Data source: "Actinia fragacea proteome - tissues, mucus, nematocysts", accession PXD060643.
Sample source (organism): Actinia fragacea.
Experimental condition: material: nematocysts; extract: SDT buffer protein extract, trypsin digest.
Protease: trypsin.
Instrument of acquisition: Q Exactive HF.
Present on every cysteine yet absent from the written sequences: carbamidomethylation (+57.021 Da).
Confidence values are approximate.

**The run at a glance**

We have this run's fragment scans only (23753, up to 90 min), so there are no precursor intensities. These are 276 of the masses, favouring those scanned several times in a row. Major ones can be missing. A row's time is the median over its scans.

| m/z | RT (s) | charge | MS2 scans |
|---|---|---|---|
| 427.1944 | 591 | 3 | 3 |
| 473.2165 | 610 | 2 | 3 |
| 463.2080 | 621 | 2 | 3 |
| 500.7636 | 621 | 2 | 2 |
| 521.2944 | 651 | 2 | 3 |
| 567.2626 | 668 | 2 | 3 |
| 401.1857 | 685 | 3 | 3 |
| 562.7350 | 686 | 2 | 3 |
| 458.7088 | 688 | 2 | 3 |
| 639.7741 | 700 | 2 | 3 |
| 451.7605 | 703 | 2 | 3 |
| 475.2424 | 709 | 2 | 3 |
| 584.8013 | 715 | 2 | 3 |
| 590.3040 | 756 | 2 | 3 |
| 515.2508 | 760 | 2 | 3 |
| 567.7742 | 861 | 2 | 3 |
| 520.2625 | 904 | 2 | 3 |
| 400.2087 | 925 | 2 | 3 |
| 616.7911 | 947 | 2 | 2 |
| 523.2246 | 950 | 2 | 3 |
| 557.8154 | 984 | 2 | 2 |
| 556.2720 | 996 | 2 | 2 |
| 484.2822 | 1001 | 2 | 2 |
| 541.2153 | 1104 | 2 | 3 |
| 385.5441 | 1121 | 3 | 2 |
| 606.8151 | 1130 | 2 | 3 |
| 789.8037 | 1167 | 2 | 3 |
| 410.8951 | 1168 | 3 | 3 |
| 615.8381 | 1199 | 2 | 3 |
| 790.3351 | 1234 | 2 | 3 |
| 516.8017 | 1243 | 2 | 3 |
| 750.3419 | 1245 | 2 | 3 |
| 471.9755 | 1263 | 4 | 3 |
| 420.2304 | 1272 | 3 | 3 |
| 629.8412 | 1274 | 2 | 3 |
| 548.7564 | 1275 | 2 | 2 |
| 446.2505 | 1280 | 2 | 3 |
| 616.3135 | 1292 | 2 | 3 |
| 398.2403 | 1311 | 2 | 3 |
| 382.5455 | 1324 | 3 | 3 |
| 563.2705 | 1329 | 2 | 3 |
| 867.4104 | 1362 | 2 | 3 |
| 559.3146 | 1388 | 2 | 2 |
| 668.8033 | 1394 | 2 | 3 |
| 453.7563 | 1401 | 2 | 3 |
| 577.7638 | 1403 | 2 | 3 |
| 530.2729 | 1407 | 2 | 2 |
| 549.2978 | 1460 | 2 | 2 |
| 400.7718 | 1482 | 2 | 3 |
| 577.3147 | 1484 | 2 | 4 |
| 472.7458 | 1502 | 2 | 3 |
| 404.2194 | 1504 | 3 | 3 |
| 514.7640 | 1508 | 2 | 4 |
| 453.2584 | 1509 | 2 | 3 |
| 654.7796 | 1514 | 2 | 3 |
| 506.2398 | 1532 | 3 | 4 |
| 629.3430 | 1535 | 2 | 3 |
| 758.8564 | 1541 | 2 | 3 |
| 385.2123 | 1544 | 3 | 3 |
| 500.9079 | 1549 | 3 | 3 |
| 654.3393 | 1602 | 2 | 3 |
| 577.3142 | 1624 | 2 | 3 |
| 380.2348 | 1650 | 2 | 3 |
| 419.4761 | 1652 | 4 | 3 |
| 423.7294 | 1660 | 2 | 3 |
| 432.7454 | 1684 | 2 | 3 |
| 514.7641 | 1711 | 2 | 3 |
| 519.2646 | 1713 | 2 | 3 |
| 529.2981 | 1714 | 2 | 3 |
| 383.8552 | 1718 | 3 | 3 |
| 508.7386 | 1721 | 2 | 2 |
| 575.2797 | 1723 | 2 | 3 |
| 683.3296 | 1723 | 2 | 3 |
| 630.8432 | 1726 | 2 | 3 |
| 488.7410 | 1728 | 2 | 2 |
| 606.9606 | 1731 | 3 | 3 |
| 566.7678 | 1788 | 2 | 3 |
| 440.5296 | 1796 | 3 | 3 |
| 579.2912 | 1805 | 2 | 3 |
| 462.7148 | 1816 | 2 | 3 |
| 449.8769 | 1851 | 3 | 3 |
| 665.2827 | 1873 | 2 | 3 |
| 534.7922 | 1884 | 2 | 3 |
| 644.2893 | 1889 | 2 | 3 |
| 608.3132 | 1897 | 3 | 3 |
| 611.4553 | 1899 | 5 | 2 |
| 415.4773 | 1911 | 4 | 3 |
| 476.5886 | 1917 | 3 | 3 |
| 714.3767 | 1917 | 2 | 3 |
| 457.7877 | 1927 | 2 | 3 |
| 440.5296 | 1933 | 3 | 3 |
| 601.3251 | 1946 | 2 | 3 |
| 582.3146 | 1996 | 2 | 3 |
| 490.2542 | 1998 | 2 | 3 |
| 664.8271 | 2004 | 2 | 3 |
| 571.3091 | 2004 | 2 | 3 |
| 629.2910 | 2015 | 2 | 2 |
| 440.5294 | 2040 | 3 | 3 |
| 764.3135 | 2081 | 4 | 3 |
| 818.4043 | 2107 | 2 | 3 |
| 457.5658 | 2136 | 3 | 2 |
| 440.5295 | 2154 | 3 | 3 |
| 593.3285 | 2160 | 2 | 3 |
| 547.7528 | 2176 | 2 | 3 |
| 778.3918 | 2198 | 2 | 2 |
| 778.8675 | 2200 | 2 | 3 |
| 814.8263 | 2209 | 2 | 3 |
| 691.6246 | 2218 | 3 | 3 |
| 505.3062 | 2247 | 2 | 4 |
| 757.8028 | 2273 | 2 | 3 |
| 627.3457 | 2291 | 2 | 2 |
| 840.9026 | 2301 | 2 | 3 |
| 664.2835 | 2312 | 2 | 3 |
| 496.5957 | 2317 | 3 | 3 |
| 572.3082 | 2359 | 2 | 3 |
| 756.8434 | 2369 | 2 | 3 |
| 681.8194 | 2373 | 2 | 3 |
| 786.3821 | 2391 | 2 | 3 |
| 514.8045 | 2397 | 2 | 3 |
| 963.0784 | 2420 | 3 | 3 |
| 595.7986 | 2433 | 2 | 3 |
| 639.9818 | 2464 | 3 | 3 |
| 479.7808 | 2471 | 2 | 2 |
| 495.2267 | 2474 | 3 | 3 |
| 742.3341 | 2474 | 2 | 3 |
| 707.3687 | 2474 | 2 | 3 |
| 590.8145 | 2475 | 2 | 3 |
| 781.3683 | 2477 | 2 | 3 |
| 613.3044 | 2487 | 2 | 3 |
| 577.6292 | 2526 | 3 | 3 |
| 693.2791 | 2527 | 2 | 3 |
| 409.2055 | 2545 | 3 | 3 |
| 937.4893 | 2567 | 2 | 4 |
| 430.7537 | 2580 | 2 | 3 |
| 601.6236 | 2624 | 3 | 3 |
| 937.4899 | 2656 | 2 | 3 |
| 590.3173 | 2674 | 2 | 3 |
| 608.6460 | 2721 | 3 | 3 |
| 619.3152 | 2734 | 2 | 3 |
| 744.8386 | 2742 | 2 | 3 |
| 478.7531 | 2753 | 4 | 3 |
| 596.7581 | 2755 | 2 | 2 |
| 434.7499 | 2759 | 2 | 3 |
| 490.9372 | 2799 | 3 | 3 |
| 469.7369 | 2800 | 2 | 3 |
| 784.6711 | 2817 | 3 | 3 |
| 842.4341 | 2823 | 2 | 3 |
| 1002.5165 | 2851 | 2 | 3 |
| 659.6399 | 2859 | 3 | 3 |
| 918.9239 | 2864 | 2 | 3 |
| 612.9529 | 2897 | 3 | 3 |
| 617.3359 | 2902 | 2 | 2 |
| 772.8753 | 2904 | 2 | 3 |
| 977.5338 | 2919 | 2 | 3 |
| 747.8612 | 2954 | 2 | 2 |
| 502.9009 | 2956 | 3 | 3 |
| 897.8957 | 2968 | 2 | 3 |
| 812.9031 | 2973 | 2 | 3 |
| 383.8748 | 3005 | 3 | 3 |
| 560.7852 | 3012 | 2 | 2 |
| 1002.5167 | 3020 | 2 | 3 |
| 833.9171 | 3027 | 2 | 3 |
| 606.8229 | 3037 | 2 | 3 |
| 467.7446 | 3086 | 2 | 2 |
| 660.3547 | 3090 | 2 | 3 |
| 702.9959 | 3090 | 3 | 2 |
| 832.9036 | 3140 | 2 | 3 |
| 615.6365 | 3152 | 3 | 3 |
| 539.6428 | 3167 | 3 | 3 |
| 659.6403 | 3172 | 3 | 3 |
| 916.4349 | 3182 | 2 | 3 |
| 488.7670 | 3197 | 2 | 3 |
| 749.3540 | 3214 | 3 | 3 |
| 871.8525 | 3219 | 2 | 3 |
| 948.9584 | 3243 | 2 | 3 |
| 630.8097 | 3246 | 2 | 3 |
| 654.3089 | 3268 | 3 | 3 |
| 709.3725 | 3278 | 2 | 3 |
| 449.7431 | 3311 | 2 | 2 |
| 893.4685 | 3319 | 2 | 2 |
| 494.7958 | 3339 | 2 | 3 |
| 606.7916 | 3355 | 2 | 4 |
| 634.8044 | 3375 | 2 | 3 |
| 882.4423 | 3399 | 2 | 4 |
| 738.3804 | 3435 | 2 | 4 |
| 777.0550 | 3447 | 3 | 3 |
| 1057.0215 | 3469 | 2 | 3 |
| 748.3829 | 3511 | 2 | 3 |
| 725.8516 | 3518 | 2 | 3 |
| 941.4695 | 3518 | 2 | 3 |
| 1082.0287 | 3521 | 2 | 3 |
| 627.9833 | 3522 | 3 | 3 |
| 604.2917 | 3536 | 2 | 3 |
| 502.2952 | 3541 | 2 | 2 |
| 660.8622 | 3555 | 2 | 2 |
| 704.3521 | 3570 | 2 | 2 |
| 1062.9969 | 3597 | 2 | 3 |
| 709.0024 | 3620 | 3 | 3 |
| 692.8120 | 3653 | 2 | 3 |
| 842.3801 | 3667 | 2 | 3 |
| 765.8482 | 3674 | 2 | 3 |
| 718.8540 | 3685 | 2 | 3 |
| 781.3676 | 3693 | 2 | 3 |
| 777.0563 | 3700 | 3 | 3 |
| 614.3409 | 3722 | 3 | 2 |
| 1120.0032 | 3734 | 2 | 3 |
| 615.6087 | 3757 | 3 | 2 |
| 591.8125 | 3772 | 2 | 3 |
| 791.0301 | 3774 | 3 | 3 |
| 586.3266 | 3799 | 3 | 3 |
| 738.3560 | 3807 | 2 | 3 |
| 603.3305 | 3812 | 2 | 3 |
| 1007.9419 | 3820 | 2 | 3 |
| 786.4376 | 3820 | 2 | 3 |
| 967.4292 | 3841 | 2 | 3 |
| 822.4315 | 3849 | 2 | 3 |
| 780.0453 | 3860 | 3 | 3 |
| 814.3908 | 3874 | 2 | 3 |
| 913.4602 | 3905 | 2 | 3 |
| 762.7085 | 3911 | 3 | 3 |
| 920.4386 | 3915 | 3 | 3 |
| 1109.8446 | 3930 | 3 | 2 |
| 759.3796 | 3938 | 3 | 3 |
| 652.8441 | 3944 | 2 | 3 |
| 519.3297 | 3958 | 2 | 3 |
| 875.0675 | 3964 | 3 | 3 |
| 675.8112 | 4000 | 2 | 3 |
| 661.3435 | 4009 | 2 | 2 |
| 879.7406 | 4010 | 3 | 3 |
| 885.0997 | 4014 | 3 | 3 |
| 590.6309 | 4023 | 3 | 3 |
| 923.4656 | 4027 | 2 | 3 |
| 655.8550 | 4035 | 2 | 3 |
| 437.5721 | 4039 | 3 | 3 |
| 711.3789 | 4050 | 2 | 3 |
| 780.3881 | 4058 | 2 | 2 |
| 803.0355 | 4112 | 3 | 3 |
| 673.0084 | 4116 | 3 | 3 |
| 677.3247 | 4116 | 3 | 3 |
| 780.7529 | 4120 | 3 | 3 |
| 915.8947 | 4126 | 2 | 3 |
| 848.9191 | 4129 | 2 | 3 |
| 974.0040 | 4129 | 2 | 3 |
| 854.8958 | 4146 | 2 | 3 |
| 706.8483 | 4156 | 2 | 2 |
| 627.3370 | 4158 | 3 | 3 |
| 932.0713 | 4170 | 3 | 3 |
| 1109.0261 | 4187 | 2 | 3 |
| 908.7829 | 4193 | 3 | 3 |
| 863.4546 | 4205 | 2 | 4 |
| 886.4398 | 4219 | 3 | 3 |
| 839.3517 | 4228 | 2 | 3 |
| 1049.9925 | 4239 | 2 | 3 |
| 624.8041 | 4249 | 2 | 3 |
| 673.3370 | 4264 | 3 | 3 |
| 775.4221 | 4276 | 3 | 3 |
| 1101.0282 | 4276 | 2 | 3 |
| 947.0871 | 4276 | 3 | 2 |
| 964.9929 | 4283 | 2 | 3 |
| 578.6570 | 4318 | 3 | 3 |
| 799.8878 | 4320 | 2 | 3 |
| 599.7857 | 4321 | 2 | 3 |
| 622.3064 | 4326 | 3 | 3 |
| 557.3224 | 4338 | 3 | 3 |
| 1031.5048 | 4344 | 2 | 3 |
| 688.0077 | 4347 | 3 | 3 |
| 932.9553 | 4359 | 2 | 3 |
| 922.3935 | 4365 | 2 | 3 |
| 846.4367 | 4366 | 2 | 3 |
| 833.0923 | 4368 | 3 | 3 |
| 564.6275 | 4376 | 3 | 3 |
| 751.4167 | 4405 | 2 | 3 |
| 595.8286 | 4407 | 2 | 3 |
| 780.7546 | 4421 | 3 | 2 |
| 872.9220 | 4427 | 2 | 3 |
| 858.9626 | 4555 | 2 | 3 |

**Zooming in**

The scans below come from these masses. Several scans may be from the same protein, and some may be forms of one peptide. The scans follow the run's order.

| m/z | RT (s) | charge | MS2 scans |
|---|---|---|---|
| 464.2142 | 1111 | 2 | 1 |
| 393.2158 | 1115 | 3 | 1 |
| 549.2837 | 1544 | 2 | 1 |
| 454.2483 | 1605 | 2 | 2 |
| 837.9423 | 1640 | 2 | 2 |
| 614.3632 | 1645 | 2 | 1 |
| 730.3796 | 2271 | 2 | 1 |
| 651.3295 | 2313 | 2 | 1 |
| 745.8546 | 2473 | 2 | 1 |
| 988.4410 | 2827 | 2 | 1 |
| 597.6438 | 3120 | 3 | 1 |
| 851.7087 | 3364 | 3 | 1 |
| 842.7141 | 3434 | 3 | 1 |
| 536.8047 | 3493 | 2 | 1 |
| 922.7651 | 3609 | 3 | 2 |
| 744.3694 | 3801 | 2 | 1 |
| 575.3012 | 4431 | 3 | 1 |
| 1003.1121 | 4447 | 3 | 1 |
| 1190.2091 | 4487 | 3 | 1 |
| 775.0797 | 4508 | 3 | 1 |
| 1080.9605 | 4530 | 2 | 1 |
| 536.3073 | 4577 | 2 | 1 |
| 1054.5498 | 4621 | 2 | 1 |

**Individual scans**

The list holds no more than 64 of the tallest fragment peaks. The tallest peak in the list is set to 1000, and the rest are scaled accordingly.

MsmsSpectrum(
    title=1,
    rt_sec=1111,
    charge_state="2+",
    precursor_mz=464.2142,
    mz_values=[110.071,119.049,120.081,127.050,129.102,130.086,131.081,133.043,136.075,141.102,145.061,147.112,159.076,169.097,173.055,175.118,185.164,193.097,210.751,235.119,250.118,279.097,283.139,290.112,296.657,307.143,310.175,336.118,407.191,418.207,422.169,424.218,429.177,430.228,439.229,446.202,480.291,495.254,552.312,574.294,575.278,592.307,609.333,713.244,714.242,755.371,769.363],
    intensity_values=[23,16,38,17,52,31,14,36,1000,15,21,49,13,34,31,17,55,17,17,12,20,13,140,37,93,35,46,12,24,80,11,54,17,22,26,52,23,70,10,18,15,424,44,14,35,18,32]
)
Suggested sequence: DGYPANYK
How sure: 99%
Also possible: -
Peak identities:
y1-H2O+: 129.102
y1-NH3+: 130.086
immonium Y: 136.075
internal PA-CO: 141.102
a2+: 145.061
y1+: 147.112
internal PA: 169.097
b2+: 173.055
internal PAN: 283.139
y5++: 296.657
y2+: 310.175
b3+: 336.118
y3-NH3+: 407.191
y3+: 424.218
internal YPAN: 446.202
y4+: 495.254
y5-NH3+: 575.278
y5+: 592.307
y6+: 755.371

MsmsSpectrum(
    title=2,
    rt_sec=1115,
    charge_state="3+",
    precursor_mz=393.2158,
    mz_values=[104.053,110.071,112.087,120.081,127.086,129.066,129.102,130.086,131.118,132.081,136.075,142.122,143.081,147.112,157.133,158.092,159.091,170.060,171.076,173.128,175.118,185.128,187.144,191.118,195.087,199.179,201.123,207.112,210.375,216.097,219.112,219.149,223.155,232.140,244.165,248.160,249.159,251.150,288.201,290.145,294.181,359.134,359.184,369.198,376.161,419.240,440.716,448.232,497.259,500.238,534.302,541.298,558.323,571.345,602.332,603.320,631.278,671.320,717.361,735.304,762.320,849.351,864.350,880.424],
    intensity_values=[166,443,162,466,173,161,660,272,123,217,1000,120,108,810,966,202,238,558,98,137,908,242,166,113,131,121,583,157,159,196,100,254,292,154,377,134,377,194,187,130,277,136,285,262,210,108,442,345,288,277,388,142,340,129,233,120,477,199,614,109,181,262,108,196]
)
Suggested sequence: ALLYNGQKDR
How sure: 85%
Also possible: -
Peak identities:
immonium R-NH3: 112.087
immonium Y: 136.075
a2+: 157.133
y1-NH3+: 158.092
y1+: 175.118
b2+: 185.128
y2+: 290.145
y6++: 359.184
y7++: 440.716
y8++: 497.259
y5+: 603.320
y6+: 717.361
y7+: 880.424

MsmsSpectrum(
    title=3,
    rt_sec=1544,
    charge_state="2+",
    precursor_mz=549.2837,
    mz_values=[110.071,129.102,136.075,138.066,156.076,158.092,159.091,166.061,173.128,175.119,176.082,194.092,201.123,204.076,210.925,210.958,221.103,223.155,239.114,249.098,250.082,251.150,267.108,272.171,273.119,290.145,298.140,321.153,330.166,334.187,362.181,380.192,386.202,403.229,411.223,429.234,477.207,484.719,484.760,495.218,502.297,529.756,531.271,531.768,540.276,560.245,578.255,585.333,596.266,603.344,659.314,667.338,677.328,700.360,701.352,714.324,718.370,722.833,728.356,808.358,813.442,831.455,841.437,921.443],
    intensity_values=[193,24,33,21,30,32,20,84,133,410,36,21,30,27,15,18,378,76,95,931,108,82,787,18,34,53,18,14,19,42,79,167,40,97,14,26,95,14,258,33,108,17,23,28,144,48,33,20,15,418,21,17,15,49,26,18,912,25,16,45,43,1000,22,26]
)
Suggested sequence: EHIDTVLDR
How sure: 99%
Also possible: -
Peak identities:
immonium H: 110.071
y1-NH3+: 158.092
internal TV-CO: 173.128
y1+: 175.119
internal TV: 201.123
internal HI-CO: 223.155
a2+: 239.114
b2-H2O+: 249.098
internal HI: 251.150
b2+: 267.108
y2-NH3+: 273.119
y2+: 290.145
internal IDT: 330.166
b3-H2O+: 362.181
b3+: 380.192
y3-NH3+: 386.202
y3+: 403.229
internal IDTV: 429.234
b4-H2O+: 477.207
y8++: 484.760
b4+: 495.218
y4+: 502.297
precursor-H2O++: 540.276
b5-H2O+: 578.255
y5-H2O+: 585.333
b5+: 596.266
y5+: 603.344
b6-H2O+: 677.328
y6-H2O+: 700.360
y6+: 718.370
y7-H2O+: 813.442
y7+: 831.455

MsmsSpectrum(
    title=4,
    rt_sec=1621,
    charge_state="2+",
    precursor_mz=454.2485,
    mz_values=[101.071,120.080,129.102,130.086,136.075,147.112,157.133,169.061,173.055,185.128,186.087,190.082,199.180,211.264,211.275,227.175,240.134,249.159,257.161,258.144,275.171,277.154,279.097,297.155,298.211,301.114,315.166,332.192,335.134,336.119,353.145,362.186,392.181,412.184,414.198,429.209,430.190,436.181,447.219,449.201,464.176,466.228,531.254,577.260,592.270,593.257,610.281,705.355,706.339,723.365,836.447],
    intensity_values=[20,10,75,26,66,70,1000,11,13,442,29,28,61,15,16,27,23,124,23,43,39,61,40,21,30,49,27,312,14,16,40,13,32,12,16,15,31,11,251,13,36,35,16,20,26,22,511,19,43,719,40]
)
Suggested sequence: ALLYDGQK
How sure: 99%
Also possible: -
Peak identities:
immonium Q: 101.071
y1-H2O+: 129.102
y1-NH3+: 130.086
immonium Y: 136.075
y1+: 147.112
a2+: 157.133
internal DG: 173.055
b2+: 185.128
internal GQ: 186.087
internal LL-CO: 199.180
internal LL: 227.175
internal LY-CO: 249.159
y2-H2O+: 257.161
y2-NH3+: 258.144
y2+: 275.171
internal LY: 277.154
internal YD: 279.097
b3+: 298.211
internal DGQ: 301.114
y3-NH3+: 315.166
y3+: 332.192
internal YDG: 336.119
y6++: 362.186
internal LYD: 392.181
y4-H2O+: 429.209
y4-NH3+: 430.190
y4+: 447.219
internal LYDG: 449.201
internal YDGQ: 464.176
y5-H2O+: 592.270
y5-NH3+: 593.257
y5+: 610.281
y6-H2O+: 705.355
y6-NH3+: 706.339
y6+: 723.365
y7+: 836.447

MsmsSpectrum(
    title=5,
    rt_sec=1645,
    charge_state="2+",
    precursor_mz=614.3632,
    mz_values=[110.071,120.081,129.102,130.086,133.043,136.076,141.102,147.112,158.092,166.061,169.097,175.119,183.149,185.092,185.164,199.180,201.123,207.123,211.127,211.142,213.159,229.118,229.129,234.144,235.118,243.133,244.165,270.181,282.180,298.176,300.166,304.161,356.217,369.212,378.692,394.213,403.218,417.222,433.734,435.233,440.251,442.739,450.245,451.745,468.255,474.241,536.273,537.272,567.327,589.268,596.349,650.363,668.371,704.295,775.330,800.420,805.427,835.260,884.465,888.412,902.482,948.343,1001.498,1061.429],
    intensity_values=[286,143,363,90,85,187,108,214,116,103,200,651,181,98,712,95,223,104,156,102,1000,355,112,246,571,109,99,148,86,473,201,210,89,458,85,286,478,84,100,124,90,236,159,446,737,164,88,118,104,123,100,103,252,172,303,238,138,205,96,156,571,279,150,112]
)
Suggested sequence: VILPHTVPHSK
How sure: 99%
Also possible: -
Peak identities:
immonium H: 110.071
y1-H2O+: 129.102
y1-NH3+: 130.086
y1+: 147.112
internal LP-CO: 183.149
a2+: 185.164
internal TV: 201.123
internal PH-CO: 207.123
internal LP: 211.142
b2+: 213.159
y2+: 234.144
internal PH: 235.118
internal TVP: 298.176
y7-H2O++: 394.213
y7++: 403.218
internal PHTV: 435.233
y8-H2O++: 442.739
y4-H2O+: 450.245
y8++: 451.745
y4+: 468.255
y5+: 567.327
y6-H2O+: 650.363
y6+: 668.371
y7+: 805.427
y8-H2O+: 884.465
y8+: 902.482

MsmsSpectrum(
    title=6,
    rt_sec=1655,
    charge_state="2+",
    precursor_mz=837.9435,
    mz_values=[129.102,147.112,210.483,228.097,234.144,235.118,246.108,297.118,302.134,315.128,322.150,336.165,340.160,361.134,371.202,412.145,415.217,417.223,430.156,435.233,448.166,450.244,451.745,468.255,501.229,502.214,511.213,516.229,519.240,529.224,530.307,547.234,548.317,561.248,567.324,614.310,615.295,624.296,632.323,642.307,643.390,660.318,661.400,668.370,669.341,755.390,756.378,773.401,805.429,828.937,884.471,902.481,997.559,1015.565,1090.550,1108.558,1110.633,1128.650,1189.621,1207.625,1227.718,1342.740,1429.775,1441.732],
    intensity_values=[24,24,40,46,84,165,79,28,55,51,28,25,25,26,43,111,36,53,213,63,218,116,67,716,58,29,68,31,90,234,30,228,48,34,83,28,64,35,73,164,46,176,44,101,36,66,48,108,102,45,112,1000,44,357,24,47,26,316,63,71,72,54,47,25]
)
Relative to scan 5, this peptide measures about 447.16 Da heavier. Recurring here: that scan's y1+, y2+, y4+, y5+, y6+, y7+, y8+ and y8++. Shifted by that mass: scan 5's b2+ to 660.318 (b7+ here).
Suggested sequence: SGTSDVILPHTVPHSK
How sure: 99%
Also possible: -
Peak identities:
y1-H2O+: 129.102
y1+: 147.112
b3-H2O+: 228.097
y2+: 234.144
internal PH: 235.118
b3+: 246.108
internal SDV: 302.134
b4-H2O+: 315.128
internal PHS: 322.150
internal PHT: 336.165
internal GTSD: 361.134
y3+: 371.202
internal SDVI: 415.217
b5-H2O+: 430.156
internal PHTV: 435.233
b5+: 448.166
y4-H2O+: 450.244
y8++: 451.745
y4+: 468.255
a6+: 519.240
b6-H2O+: 529.224
b6+: 547.234
y5+: 567.324
a7+: 632.323
b7-H2O+: 642.307
b7+: 660.318
y6+: 668.370
internal PHTVPH: 669.341
b8-H2O+: 755.390
b8+: 773.401
y7+: 805.429
precursor-H2O++: 828.937
y8-H2O+: 884.471
y8+: 902.481
y9-H2O+: 997.559
y9+: 1015.565
b11-H2O+: 1090.550
b11+: 1108.558
y10-H2O+: 1110.633
y10+: 1128.650
b12-H2O+: 1189.621
b12+: 1207.625
y11+: 1227.718
y12+: 1342.740
y13+: 1429.775
b14+: 1441.732

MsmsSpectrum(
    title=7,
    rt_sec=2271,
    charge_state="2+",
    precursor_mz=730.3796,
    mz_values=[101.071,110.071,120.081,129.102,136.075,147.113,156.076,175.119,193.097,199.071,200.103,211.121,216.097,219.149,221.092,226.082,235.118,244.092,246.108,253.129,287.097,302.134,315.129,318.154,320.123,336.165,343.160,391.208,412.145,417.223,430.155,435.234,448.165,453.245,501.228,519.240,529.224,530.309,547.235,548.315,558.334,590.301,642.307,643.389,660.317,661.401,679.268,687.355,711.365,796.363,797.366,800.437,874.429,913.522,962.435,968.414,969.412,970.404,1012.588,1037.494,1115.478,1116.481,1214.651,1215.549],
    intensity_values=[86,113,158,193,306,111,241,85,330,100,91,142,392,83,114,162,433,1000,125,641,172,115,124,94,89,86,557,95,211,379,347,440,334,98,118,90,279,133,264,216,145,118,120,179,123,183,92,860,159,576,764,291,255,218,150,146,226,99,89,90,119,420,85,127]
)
Against scan 6, this peptide measures about 215.13 Da lighter. The peaks in common include that scan's b3+, b5+, b6+ and b7+. Moved by the same mass: that scan's y3+ to 156.076 (y1+ here), y4+ to 253.129 (y2+ here), y6+ to 453.245 (y4+ here), y7+ to 590.301 (y5+ here), y8+ to 687.355 (y6+ here).
Suggested sequence: SGTSDVILPHTVPH
How sure: 99%
Also possible: -
Peak identities:
immonium H: 110.071
y1+: 156.076
y2-H2O+: 235.118
b3+: 246.108
y2+: 253.129
internal SDV: 302.134
b4-H2O+: 315.129
internal PHT-H2O: 318.154
internal PHT: 336.165
b5-H2O+: 430.155
y4-H2O+: 435.234
b5+: 448.165
y4+: 453.245
a6+: 519.240
b6-H2O+: 529.224
b6+: 547.235
y5+: 590.301
b7-H2O+: 642.307
b7+: 660.317
y6+: 687.355
y7+: 800.437
y8+: 913.522
y9+: 1012.588
y11+: 1214.651

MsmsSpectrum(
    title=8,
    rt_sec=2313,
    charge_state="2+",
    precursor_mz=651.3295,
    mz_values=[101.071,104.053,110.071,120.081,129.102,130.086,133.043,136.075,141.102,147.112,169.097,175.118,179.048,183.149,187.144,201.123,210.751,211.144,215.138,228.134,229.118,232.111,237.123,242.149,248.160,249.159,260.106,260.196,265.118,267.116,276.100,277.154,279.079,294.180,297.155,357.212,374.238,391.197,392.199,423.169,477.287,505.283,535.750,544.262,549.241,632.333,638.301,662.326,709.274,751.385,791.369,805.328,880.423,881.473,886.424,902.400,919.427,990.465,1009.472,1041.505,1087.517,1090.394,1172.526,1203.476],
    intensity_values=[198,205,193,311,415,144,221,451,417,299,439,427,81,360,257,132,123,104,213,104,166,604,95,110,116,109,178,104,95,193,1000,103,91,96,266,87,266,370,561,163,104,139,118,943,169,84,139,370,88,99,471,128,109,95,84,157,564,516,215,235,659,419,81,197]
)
Suggested sequence: LTPAQELNMER
How sure: 99%
Also possible: -
Peak identities:
immonium Q: 101.071
immonium M: 104.053
y1+: 175.118
a2+: 187.144
b2+: 215.138
b3-H2O+: 294.180
internal PAQ: 297.155
y9-NH3++: 535.750
y9++: 544.262
y4+: 549.241
y5+: 662.326
y6+: 791.369
y7-NH3+: 902.400
y7+: 919.427
y8+: 990.465
y9+: 1087.517
Looks chimeric with: MYEELYYHR (2+, m/z 652.29): y4+ 638.301, y5+ 751.385, y6+ 880.423, y7+ 1009.472, y8+ 1172.526

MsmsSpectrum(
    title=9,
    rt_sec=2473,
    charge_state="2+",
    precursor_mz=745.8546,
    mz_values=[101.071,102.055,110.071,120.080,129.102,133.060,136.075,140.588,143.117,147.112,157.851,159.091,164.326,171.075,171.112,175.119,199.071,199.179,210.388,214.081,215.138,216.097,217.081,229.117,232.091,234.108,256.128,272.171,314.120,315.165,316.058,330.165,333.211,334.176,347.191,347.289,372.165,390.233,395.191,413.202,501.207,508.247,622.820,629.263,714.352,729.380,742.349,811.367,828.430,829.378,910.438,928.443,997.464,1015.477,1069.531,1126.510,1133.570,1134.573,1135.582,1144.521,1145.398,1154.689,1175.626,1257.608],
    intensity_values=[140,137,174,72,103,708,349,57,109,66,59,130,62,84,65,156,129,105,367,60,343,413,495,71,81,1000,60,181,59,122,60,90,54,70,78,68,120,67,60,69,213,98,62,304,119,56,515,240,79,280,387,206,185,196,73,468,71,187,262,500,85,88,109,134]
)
Suggested sequence: AYHEQLSVSEITN
How sure: 90%
Also possible: -
Peak identities:
immonium Q: 101.071
immonium E: 102.055
immonium H: 110.071
y1+: 133.060
immonium Y: 136.075
internal IT: 215.138
y2-H2O+: 216.097
y2-NH3+: 217.081
y2+: 234.108
y3-NH3+: 330.165
y3+: 347.191
b3+: 372.165
b4+: 501.207
b9++: 508.247
b5+: 629.263
a6+: 714.352
b6+: 742.349
b7-H2O+: 811.367
b7+: 829.378
b8-H2O+: 910.438
b8+: 928.443
b9-H2O+: 997.464
b9+: 1015.477
b10-H2O+: 1126.510
b10+: 1144.521
b11+: 1257.608

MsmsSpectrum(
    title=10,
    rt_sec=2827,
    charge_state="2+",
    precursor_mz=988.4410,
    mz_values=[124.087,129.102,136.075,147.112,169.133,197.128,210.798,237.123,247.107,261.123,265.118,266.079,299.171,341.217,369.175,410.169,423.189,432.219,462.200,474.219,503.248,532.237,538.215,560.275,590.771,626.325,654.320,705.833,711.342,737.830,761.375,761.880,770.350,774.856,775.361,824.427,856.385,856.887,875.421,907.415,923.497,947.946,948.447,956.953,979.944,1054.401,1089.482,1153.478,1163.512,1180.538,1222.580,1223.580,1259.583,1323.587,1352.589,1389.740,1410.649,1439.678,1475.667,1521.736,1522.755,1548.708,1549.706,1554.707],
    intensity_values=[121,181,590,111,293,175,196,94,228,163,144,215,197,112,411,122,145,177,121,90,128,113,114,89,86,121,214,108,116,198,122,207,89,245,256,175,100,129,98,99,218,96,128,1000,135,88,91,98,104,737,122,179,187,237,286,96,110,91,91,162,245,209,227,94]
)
Suggested sequence: YTYPVGDPSYCLQGNNK
How sure: 90%
Also possible: -
Peak identities:
y1-H2O+: 129.102
immonium Y: 136.075
y1+: 147.112
a2+: 237.123
b2-H2O+: 247.107
b2+: 265.118
internal LQG: 299.171
internal PVGD: 369.175
b3-H2O+: 410.169
y4+: 432.219
y5+: 560.275
y10++: 590.771
y14++: 774.856
y14++ isotope: 775.361
y15++: 856.385
y15++ isotope: 856.887
y10-NH3+: 1163.512
y10+: 1180.538
y12+: 1352.589
y14+: 1548.708
y14+ isotope: 1549.706

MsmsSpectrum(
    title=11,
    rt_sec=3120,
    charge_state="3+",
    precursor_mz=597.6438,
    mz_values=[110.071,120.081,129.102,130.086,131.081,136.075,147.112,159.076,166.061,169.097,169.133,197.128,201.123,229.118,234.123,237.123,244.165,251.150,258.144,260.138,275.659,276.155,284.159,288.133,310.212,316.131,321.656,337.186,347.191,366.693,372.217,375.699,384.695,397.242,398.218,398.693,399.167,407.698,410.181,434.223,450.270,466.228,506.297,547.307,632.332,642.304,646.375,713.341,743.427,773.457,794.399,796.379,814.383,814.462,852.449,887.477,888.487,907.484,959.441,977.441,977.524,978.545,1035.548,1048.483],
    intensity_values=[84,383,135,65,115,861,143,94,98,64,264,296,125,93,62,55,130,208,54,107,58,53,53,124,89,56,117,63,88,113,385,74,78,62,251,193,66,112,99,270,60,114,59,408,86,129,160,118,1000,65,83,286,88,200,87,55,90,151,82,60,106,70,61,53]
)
Suggested sequence: IHFPM(+15.99)ATYAPVISAEK
How sure: 99%
Also possible: -
Peak identities:
immonium H: 110.071
immonium F: 120.081
y1-H2O+: 129.102
y1-NH3+: 130.086
internal SA-CO: 131.081
immonium Y: 136.075
y1+: 147.112
internal SA: 159.076
internal AP: 169.097
internal PV-CO: 169.133
internal PV: 197.128
internal IS: 201.123
b2+: 251.150
y2-H2O+: 258.144
y2+: 276.155
internal PVI: 310.212
internal PM(+15.99)A: 316.131
b5++: 321.656
y3+: 347.191
y7++: 372.217
internal PVIS: 397.242
b3+: 398.218
b7-H2O++: 398.693
b7++: 407.698
y4+: 434.223
y5+: 547.307
b5+: 642.304
y6+: 646.375
b6+: 713.341
y7+: 743.427
b7-H2O+: 796.379
b7+: 814.383
y8+: 814.462
b8-H2O+: 959.441
b8+: 977.441
y9+: 977.524
b9+: 1048.483

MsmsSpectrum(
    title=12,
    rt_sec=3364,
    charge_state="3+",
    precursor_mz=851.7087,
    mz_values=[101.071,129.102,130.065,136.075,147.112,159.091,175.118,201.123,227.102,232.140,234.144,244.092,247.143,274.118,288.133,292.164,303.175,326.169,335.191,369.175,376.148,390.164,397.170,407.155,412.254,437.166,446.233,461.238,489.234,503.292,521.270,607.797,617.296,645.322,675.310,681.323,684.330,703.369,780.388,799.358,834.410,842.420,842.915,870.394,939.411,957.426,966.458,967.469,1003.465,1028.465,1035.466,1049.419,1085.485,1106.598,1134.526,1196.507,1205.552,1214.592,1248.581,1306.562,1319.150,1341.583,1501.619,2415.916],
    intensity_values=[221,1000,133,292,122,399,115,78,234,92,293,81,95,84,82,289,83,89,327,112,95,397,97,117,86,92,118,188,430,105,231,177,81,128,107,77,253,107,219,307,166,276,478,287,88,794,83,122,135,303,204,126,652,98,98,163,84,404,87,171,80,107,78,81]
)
Suggested sequence: YKPEYVWSDGDQGASADYWTSK
How sure: 99%
Also possible: -
Peak identities:
immonium Q: 101.071
y1-H2O+: 129.102
immonium Y: 136.075
y1+: 147.112
immonium W: 159.091
internal PE: 227.102
y2+: 234.144
internal DQ: 244.092
internal WS: 274.118
internal WT: 288.133
b2+: 292.164
y3+: 335.191
internal PEY: 390.164
internal SADY: 437.166
internal PEYV: 489.234
y4+: 521.270
internal PEYVW: 675.310
b5+: 681.323
y5+: 684.330
b6+: 780.388
y6+: 799.358
y7+: 870.394
y8-H2O+: 939.411
y8+: 957.426
y9+: 1028.465
y10+: 1085.485
y11-NH3+: 1196.507

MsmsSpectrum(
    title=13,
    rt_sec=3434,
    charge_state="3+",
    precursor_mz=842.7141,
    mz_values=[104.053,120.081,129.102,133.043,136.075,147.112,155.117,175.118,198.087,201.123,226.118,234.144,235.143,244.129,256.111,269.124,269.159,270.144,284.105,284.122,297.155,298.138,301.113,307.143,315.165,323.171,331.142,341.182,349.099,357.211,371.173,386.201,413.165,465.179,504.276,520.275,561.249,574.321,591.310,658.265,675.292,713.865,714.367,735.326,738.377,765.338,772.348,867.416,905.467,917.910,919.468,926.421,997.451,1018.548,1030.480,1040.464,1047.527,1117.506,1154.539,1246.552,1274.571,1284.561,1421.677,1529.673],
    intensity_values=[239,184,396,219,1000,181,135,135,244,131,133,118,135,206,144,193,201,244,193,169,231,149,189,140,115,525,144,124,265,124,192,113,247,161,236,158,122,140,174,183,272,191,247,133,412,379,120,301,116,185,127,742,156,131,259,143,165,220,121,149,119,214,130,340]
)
Suggested sequence: MGCLVNPPQPGEESYESFTQQK
How sure: 98%
Also possible: -
Peak identities:
immonium M: 104.053
immonium F: 120.081
y1-H2O+: 129.102
immonium C(cam): 133.043
immonium Y: 136.075
y1+: 147.112
internal PQ: 226.118
y4-NH3++: 244.129
internal PGE: 284.122
internal PPQ: 323.171
internal GCL: 331.142
b3+: 349.099
y3-NH3+: 386.201
internal PGEE: 413.165
y4+: 504.276
b5+: 561.249
b6-NH3+: 658.265
b6+: 675.292
y6+: 738.377
y13++: 765.338
b7+: 772.348
y7+: 867.416
y16-NH3++: 917.910
y16++: 926.421
b9+: 997.451
y8+: 1030.480
y9+: 1117.506
y10+: 1246.552
y13+: 1529.673

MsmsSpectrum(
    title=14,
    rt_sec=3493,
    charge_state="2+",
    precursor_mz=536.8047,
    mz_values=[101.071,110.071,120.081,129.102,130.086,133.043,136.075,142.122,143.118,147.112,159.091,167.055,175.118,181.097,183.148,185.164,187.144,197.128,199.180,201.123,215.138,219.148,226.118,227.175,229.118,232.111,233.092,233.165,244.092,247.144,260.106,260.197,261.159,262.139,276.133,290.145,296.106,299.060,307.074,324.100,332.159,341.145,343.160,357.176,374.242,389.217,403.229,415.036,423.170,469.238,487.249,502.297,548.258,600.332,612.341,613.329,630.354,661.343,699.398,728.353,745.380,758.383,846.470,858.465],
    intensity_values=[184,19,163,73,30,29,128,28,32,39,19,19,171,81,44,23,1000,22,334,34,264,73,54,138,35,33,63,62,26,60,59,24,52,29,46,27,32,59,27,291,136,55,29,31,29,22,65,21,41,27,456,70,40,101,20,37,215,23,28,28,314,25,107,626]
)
Suggested sequence: TIIDQVLDR
How sure: 99%
Also possible: -
Peak identities:
immonium Q: 101.071
y1+: 175.118
a2+: 187.144
b2-H2O+: 197.128
internal II-CO: 199.180
internal ID-CO: 201.123
b2+: 215.138
internal II: 227.175
internal ID: 229.118
internal DQ: 244.092
y2+: 290.145
internal DQV: 343.160
internal IDQ: 357.176
y3+: 403.229
y4+: 502.297
y5-H2O+: 612.341
y5-NH3+: 613.329
y5+: 630.354
y6-NH3+: 728.353
y6+: 745.380
y7+: 858.465

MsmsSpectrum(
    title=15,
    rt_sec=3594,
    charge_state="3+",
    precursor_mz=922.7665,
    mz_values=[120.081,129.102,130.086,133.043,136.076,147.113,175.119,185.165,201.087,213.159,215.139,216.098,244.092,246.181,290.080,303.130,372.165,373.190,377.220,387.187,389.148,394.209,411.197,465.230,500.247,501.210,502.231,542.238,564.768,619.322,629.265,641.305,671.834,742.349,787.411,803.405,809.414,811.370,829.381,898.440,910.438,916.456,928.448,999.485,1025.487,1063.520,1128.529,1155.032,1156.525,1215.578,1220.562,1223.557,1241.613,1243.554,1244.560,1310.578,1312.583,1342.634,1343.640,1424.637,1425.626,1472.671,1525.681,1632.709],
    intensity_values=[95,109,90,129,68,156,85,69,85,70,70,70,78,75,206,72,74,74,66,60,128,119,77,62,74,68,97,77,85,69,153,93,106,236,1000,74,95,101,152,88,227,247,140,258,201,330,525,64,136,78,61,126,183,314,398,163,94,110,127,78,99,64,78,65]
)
Suggested sequence: unknown

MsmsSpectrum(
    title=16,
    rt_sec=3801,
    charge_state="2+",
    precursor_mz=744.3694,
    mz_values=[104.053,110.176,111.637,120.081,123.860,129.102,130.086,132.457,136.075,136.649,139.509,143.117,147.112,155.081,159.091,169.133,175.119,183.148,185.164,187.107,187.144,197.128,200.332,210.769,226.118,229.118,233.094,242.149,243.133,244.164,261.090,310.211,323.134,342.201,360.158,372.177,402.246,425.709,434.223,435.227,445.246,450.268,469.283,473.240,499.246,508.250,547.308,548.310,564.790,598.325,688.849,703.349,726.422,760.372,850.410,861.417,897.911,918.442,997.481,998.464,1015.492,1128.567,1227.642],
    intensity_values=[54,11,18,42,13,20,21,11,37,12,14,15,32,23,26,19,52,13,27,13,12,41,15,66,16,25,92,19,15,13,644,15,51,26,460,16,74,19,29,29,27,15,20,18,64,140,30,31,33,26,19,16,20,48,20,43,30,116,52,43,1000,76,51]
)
Suggested sequence: MEVLPGTGWDNLR
How sure: 99%
Also possible: -
Peak identities:
immonium M: 104.053
internal PG: 155.081
immonium W: 159.091
y1+: 175.119
internal EV: 229.118
a2+: 233.094
b2+: 261.090
internal VLP: 310.211
internal EVL: 342.201
b3+: 360.158
y6-NH3++: 372.177
y3+: 402.246
a4+: 445.246
b4+: 473.240
y9-H2O++: 499.246
y9++: 508.250
y10++: 564.790
y5+: 703.349
y6+: 760.372
y7+: 861.417
y8+: 918.442
y9-H2O+: 997.481
y9-NH3+: 998.464
y9+: 1015.492
y10+: 1128.567
y11+: 1227.642

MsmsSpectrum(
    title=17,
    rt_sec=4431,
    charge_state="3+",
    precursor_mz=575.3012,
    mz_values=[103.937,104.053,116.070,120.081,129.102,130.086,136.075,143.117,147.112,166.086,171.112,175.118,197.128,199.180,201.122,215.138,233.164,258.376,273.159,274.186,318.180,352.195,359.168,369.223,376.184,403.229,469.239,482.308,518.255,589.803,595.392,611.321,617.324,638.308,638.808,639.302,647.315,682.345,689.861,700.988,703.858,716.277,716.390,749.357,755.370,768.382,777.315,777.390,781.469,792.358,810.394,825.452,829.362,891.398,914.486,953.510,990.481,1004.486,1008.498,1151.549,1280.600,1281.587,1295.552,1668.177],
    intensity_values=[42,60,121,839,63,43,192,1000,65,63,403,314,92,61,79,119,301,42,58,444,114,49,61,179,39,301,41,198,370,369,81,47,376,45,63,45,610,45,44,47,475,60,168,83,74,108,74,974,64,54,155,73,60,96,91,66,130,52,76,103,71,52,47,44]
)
Suggested sequence: AVFIDLEPTVVDEVR plus a sodium ion in place of a proton (+21.982 Da), site not determined
How sure: 90%
Also possible: -
Peak identities:
immonium F: 120.081
a2+: 143.117
b2+: 171.112
y1+: 175.118
internal TV: 201.122
y2+: 274.186
b3+: 318.180
internal FID: 376.184
y3+: 403.229
y4+: 518.255
y10++: 589.803
y5+: 617.324
y11-H2O++: 638.308
y11-NH3++: 638.808
y11++: 647.315
y12++: 703.858
y6+: 716.390
y13-H2O++: 768.382
y13++: 777.390
b7+: 810.394
y8+: 914.486
b9-H2O+: 990.481
b9+: 1008.498

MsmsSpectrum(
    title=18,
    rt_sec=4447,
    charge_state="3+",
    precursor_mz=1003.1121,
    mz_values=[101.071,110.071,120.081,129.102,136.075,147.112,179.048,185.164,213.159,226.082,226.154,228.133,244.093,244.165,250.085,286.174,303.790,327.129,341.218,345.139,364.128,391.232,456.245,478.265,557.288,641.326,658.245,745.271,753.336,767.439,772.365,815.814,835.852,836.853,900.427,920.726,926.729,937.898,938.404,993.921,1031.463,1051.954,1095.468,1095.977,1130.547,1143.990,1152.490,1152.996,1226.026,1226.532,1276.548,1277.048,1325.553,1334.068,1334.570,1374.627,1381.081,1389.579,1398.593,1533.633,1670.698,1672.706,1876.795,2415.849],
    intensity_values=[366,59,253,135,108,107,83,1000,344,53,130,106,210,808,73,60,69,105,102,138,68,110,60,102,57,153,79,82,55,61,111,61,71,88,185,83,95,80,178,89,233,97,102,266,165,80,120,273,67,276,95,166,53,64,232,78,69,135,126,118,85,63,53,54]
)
Suggested sequence: LVQDTFNSVEGFHCNEVMGAMYSFPK
How sure: 90%
Also possible: -
Peak identities:
immonium Q: 101.071
immonium H: 110.071
immonium F: 120.081
y1-H2O+: 129.102
immonium Y: 136.075
y1+: 147.112
a2+: 185.164
b2+: 213.159
y2-H2O+: 226.154
internal VQ: 228.133
internal QD: 244.093
y2+: 244.165
internal QDT-H2O: 327.129
b3+: 341.218
internal QDT: 345.139
y3+: 391.232
b4+: 456.245
y4+: 478.265
b5+: 557.288
y5+: 641.326
y6+: 772.365
y14++: 835.852
y8+: 900.427
y16++: 937.898
y16++ isotope: 938.404
y17-NH3++: 993.921
y9+: 1031.463
y18++: 1051.954
y19++: 1095.468
y10+: 1130.547
y20-NH3++: 1143.990
y20++: 1152.490
y20++ isotope: 1152.996
y21++: 1226.026
y22++: 1276.548
y22++ isotope: 1277.048
y23-NH3++: 1325.553
y23++: 1334.068
y24-NH3++: 1389.579
y13+: 1533.633
y14+: 1670.698

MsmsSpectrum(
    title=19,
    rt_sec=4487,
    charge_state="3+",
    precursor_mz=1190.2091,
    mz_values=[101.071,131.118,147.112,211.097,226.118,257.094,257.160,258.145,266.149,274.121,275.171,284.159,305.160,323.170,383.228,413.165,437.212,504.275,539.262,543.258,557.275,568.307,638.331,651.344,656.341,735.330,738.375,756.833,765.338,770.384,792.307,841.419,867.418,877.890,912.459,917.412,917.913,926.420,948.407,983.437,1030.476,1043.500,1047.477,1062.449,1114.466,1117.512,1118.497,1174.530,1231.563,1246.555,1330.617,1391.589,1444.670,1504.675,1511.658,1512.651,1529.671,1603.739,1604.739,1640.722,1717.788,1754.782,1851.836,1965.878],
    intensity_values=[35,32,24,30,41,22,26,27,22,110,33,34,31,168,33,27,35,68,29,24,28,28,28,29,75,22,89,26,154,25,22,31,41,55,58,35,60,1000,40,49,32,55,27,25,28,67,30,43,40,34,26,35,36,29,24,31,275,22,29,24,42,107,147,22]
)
Relative to scan 13, the neutral mass is about 1042.48 Da heavier. Recurring here: scan 13's y6+, y7+, y8+, y9+, y10+, y13+, y13++ and y16++. Moved by the same mass: that scan's b3+ to 1391.589 (b13+ here), b5+ to 1603.739 (b15+ here), b6+ to 1717.788 (b16+ here).
Suggested sequence: LCPSVVGQAMMGCLVNPPQPGEESYESFTQQK
How sure: 99%
Also possible: -
Peak identities:
immonium Q: 101.071
y1+: 147.112
internal PQ: 226.118
y2-H2O+: 257.160
y2-NH3+: 258.145
internal PSV-H2O: 266.149
b2+: 274.121
y2+: 275.171
internal PSV: 284.159
internal PPQ: 323.170
internal PSVV: 383.228
internal PGEE: 413.165
internal NPPQ: 437.212
y4+: 504.275
b5-H2O+: 539.262
b5+: 557.275
internal PSVVGQ: 568.307
b6-H2O+: 638.331
y5+: 651.344
b6+: 656.341
y6+: 738.375
y13-NH3++: 756.833
y13++: 765.338
b8+: 841.419
y7+: 867.418
y15++: 877.890
b9+: 912.459
y16-H2O++: 917.412
y16-NH3++: 917.913
y16++: 926.420
y17++: 983.437
y8+: 1030.476
b10+: 1043.500
y9+: 1117.512
b11+: 1174.530
b12+: 1231.563
y10+: 1246.555
b13+: 1391.589
b14+: 1504.675
y13-H2O+: 1511.658
y13-NH3+: 1512.651
y13+: 1529.671
b15+: 1603.739
b15+ isotope: 1604.739
b16+: 1717.788
y15+: 1754.782
y16+: 1851.836
y17+: 1965.878

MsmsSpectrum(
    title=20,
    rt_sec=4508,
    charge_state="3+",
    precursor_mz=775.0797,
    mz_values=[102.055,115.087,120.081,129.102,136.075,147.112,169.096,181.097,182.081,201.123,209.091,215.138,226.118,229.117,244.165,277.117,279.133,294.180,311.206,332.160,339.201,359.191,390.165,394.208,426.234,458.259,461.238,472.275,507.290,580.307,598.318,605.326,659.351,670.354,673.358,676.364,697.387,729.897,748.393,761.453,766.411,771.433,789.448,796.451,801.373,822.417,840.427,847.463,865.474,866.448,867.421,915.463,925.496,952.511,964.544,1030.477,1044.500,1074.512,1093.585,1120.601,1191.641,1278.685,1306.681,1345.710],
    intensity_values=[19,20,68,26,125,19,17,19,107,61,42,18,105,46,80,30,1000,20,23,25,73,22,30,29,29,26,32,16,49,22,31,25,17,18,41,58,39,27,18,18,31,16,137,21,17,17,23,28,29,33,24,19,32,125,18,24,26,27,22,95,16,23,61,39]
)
Suggested sequence: SKLEFAIYPAPQISTAVVEPY
How sure: 99%
Also possible: -
Peak identities:
immonium E: 102.055
immonium F: 120.081
immonium Y: 136.075
internal PA: 169.096
y1+: 182.081
internal IS: 201.123
internal PQ: 226.118
internal VE: 229.117
internal EF: 277.117
y2+: 279.133
b3-H2O+: 311.206
internal YPA: 332.160
internal PQI: 339.201
internal STAV: 359.191
y3-H2O+: 390.165
internal PAPQ: 394.208
internal PQIS: 426.234
b4+: 458.259
internal LEFA: 461.238
internal PAPQI: 507.290
internal PQISTA: 598.318
b5+: 605.326
b12++: 673.358
b6+: 676.364
b13++: 729.897
a7+: 761.453
b7-H2O+: 771.433
b7+: 789.448
b8+: 952.511
b10+: 1120.601
b12+: 1345.710

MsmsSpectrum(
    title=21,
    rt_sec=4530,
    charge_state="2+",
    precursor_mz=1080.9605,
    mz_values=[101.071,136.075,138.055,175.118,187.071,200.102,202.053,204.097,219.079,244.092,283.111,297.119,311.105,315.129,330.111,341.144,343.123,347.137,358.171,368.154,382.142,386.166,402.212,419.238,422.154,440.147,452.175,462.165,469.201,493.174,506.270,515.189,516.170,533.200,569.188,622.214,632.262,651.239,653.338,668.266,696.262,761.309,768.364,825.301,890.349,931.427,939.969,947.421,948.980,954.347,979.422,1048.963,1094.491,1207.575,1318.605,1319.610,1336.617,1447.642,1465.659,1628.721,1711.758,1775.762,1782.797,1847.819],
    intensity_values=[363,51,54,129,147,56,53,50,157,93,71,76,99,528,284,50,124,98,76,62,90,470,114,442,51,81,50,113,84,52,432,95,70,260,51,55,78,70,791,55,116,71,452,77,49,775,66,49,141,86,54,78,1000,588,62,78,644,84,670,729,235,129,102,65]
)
Suggested sequence: ADQAM(+15.99)YEELYYDFSPFR
How sure: 99%
Also possible: -
Peak identities:
immonium Q: 101.071
immonium Y: 136.075
y1+: 175.118
b2+: 187.071
internal QA: 200.102
internal AM(+15.99): 219.079
internal DQ: 244.092
internal M(+15.99)Y-CO: 283.111
b3-H2O+: 297.119
internal M(+15.99)Y: 311.105
b3+: 315.129
internal QAM(+15.99): 347.137
a4+: 358.171
b4-H2O+: 368.154
internal AM(+15.99)Y: 382.142
b4+: 386.166
y3-NH3+: 402.212
y3+: 419.238
internal YEE: 422.154
internal M(+15.99)YE: 440.147
internal DQAM(+15.99): 462.165
b5-CH4SO+: 469.201
y4+: 506.270
b5-H2O+: 515.189
b5-NH3+: 516.170
b5+: 533.200
internal M(+15.99)YEE: 569.188
b6-CH4SO+: 632.262
y5+: 653.338
a6+: 668.266
b6+: 696.262
b7-CH4SO+: 761.309
y6+: 768.364
b7+: 825.301
b8-CH4SO+: 890.349
y7+: 931.427
b8+: 954.347
y15-NH3++: 979.422
precursor-CH4SO++: 1048.963
y8+: 1094.491
y9+: 1207.575
y10-H2O+: 1318.605
y10-H2O+ isotope: 1319.610
y10+: 1336.617
y11-H2O+: 1447.642
y11+: 1465.659
y12+: 1628.721
y13-CH4SO+: 1711.758
y13+: 1775.762
y14-CH4SO+: 1782.797

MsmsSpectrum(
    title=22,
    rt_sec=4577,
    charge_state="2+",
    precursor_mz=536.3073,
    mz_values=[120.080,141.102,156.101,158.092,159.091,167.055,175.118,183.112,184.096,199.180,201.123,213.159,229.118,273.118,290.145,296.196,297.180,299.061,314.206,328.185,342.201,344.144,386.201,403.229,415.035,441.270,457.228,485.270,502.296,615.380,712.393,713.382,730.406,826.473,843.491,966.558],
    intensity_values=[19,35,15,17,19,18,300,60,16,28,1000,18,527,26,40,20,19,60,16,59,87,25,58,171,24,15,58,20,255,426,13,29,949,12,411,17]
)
Suggested sequence: DLIDLVLDR
How sure: 99%
Also possible: -
Peak identities:
y1-NH3+: 158.092
y1+: 175.118
a2+: 201.123
internal LV: 213.159
b2+: 229.118
y2-NH3+: 273.118
y2+: 290.145
a3+: 314.206
internal DLV: 328.185
b3+: 342.201
y3-NH3+: 386.201
y3+: 403.229
internal IDLV: 441.270
b4+: 457.228
y4-NH3+: 485.270
y4+: 502.296
y5+: 615.380
y6-H2O+: 712.393
y6-NH3+: 713.382
y6+: 730.406
y7+: 843.491

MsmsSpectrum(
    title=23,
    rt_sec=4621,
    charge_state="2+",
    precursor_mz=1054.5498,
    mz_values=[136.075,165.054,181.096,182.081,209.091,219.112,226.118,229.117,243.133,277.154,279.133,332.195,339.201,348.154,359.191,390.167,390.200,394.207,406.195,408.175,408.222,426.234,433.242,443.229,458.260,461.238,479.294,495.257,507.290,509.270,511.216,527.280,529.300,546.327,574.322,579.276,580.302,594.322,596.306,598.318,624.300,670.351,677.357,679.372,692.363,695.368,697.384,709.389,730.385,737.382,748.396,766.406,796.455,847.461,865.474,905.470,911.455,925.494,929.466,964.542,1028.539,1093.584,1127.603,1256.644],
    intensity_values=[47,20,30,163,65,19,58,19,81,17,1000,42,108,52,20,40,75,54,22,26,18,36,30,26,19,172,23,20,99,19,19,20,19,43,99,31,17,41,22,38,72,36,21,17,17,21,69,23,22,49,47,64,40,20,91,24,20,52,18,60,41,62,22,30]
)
Against scan 20, the neutral mass is about 215.13 Da lighter. Shared peaks include scan 20's y1+ and y2+. Moved by the same mass: that scan's b4+ to 243.133 (b2+ here), b5+ to 390.200 (b3+ here), b6+ to 461.238 (b4+ here), b7+ to 574.322 (b5+ here), b8+ to 737.382 (b6+ here).
Suggested sequence: LEFAIYPAPQISTAVVEPY
How sure: 99%
Also possible: -
Peak identities:
immonium Y: 136.075
y1+: 182.081
internal FA: 219.112
internal PQ: 226.118
internal VE: 229.117
b2+: 243.133
internal IY: 277.154
y2+: 279.133
internal FAI: 332.195
internal PQI: 339.201
internal EFA: 348.154
internal STAV: 359.191
y3-H2O+: 390.167
b3+: 390.200
internal PAPQ: 394.207
y3+: 408.175
internal PQIS: 426.234
a4+: 433.242
b4-H2O+: 443.229
b4+: 461.238
internal FAIY: 495.257
internal PAPQI: 507.290
internal PQIST: 527.280
a5+: 546.327
b5+: 574.322
internal PAPQIS: 594.322
internal PQISTA: 598.318
a6+: 709.389
b6+: 737.382
b8+: 905.470
y12-H2O+: 1256.644

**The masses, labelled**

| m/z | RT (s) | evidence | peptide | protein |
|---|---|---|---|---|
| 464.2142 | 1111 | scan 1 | DGYPANYK | alanine transaminase (A0A6P8ICA3) |
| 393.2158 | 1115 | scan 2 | ALLYNGQKDR | DELTA-actitoxin-Afr1a (B9W5G6) (or a close relative) |
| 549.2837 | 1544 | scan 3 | EHIDTVLDR | a variant or close relative of Tubulin alpha chain (A0A6P8HZX0) |
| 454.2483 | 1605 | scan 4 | ALLYDGQK | DELTA-actitoxin-Afr1c (A0A515MEN7) |
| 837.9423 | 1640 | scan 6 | SGTSDVILPHTVPHSK | DELTA-actitoxin-Afr1c (A0A515MEN7) |
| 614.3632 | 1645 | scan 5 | VILPHTVPHSK | DELTA-actitoxin-Afr1c (A0A515MEN7) |
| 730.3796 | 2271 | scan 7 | SGTSDVILPHTVPH | DELTA-actitoxin-Afr1c (A0A515MEN7) |
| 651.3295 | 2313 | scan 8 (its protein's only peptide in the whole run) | LTPAQELNMER | Metalloendopeptidase (A0A6P8IH27) (rests on one peptide) |
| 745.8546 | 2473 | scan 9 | AYHEQLSVSEITN | a variant or close relative of Tubulin alpha chain (A0A6P8HZX0) |
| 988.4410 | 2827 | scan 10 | YTYPVGDPSYCLQGNNK | Macrophage-expressed gene 1 protein-like isoform X1 (A0A6P8J9Y3) |
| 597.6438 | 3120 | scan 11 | IHFPM(+15.99)ATYAPVISAEK | a variant or close relative of Tubulin alpha chain (A0A6P8HZX0) |
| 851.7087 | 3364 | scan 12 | YKPEYVWSDGDQGASADYWTSK | alpha-L-fucosidase (A0A6P8I4V7) |
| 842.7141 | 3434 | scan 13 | MGCLVNPPQPGEESYESFTQQK | alanine transaminase (A0A6P8ICA3) |
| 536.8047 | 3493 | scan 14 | TIIDQVLDR | a variant or close relative of Tubulin alpha chain (A0A6P8HZX0) |
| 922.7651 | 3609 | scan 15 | unknown | - |
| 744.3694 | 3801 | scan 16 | MEVLPGTGWDNLR | Macrophage-expressed gene 1 protein-like isoform X1 (A0A6P8J9Y3) |
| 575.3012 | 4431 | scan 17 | AVFIDLEPTVVDEVR with a sodium ion in place of a proton (+21.982 Da) (unlocalised) | a variant or close relative of Tubulin alpha chain (A0A6P8HZX0) |
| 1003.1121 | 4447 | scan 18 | LVQDTFNSVEGFHCNEVMGAMYSFPK | alanine transaminase (A0A6P8ICA3) |
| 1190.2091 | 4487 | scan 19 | LCPSVVGQAMMGCLVNPPQPGEESYESFTQQK | alanine transaminase (A0A6P8ICA3) |
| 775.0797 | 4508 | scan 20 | SKLEFAIYPAPQISTAVVEPY | Tubulin alpha chain (A0A6P8HZX0) |
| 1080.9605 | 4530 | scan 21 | ADQAM(+15.99)YEELYYDFSPFR | DELTA-actitoxin-Afr1c (A0A515MEN7) |
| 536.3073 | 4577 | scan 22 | DLIDLVLDR | a variant or close relative of Tubulin alpha chain (A0A6P8HZX0) |
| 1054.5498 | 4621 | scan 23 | LEFAIYPAPQISTAVVEPY | Tubulin alpha chain (A0A6P8HZX0) |

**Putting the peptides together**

- Scans 1, 13, 18 and 19: 4 peptides of alanine transaminase (LOC116300404, A0A6P8ICA3, Actinia tenebrosa). These scans cover residues 163-170, 367-398 and 411-436 of its 515 residues.
- Scans 3, 9, 11, 14, 17, 20, 22 and 23: 8 peptides of Tubulin alpha chain (LOC116296994, A0A6P8HZX0, Actinia tenebrosa) or of its close relatives.
- Scans 4, 5, 6, 7 and 21: 5 peptides of DELTA-actitoxin-Afr1c (A0A515MEN7, Actinia fragacea). These scans cover residues 54-77 and 128-144 of its 179 residues.
- Scans 10 and 16: 2 peptides of Macrophage-expressed gene 1 protein-like isoform X1 (LOC116307500, A0A6P8J9Y3, Actinia tenebrosa). These scans cover residues 42-58 and 63-75 of its 768 residues.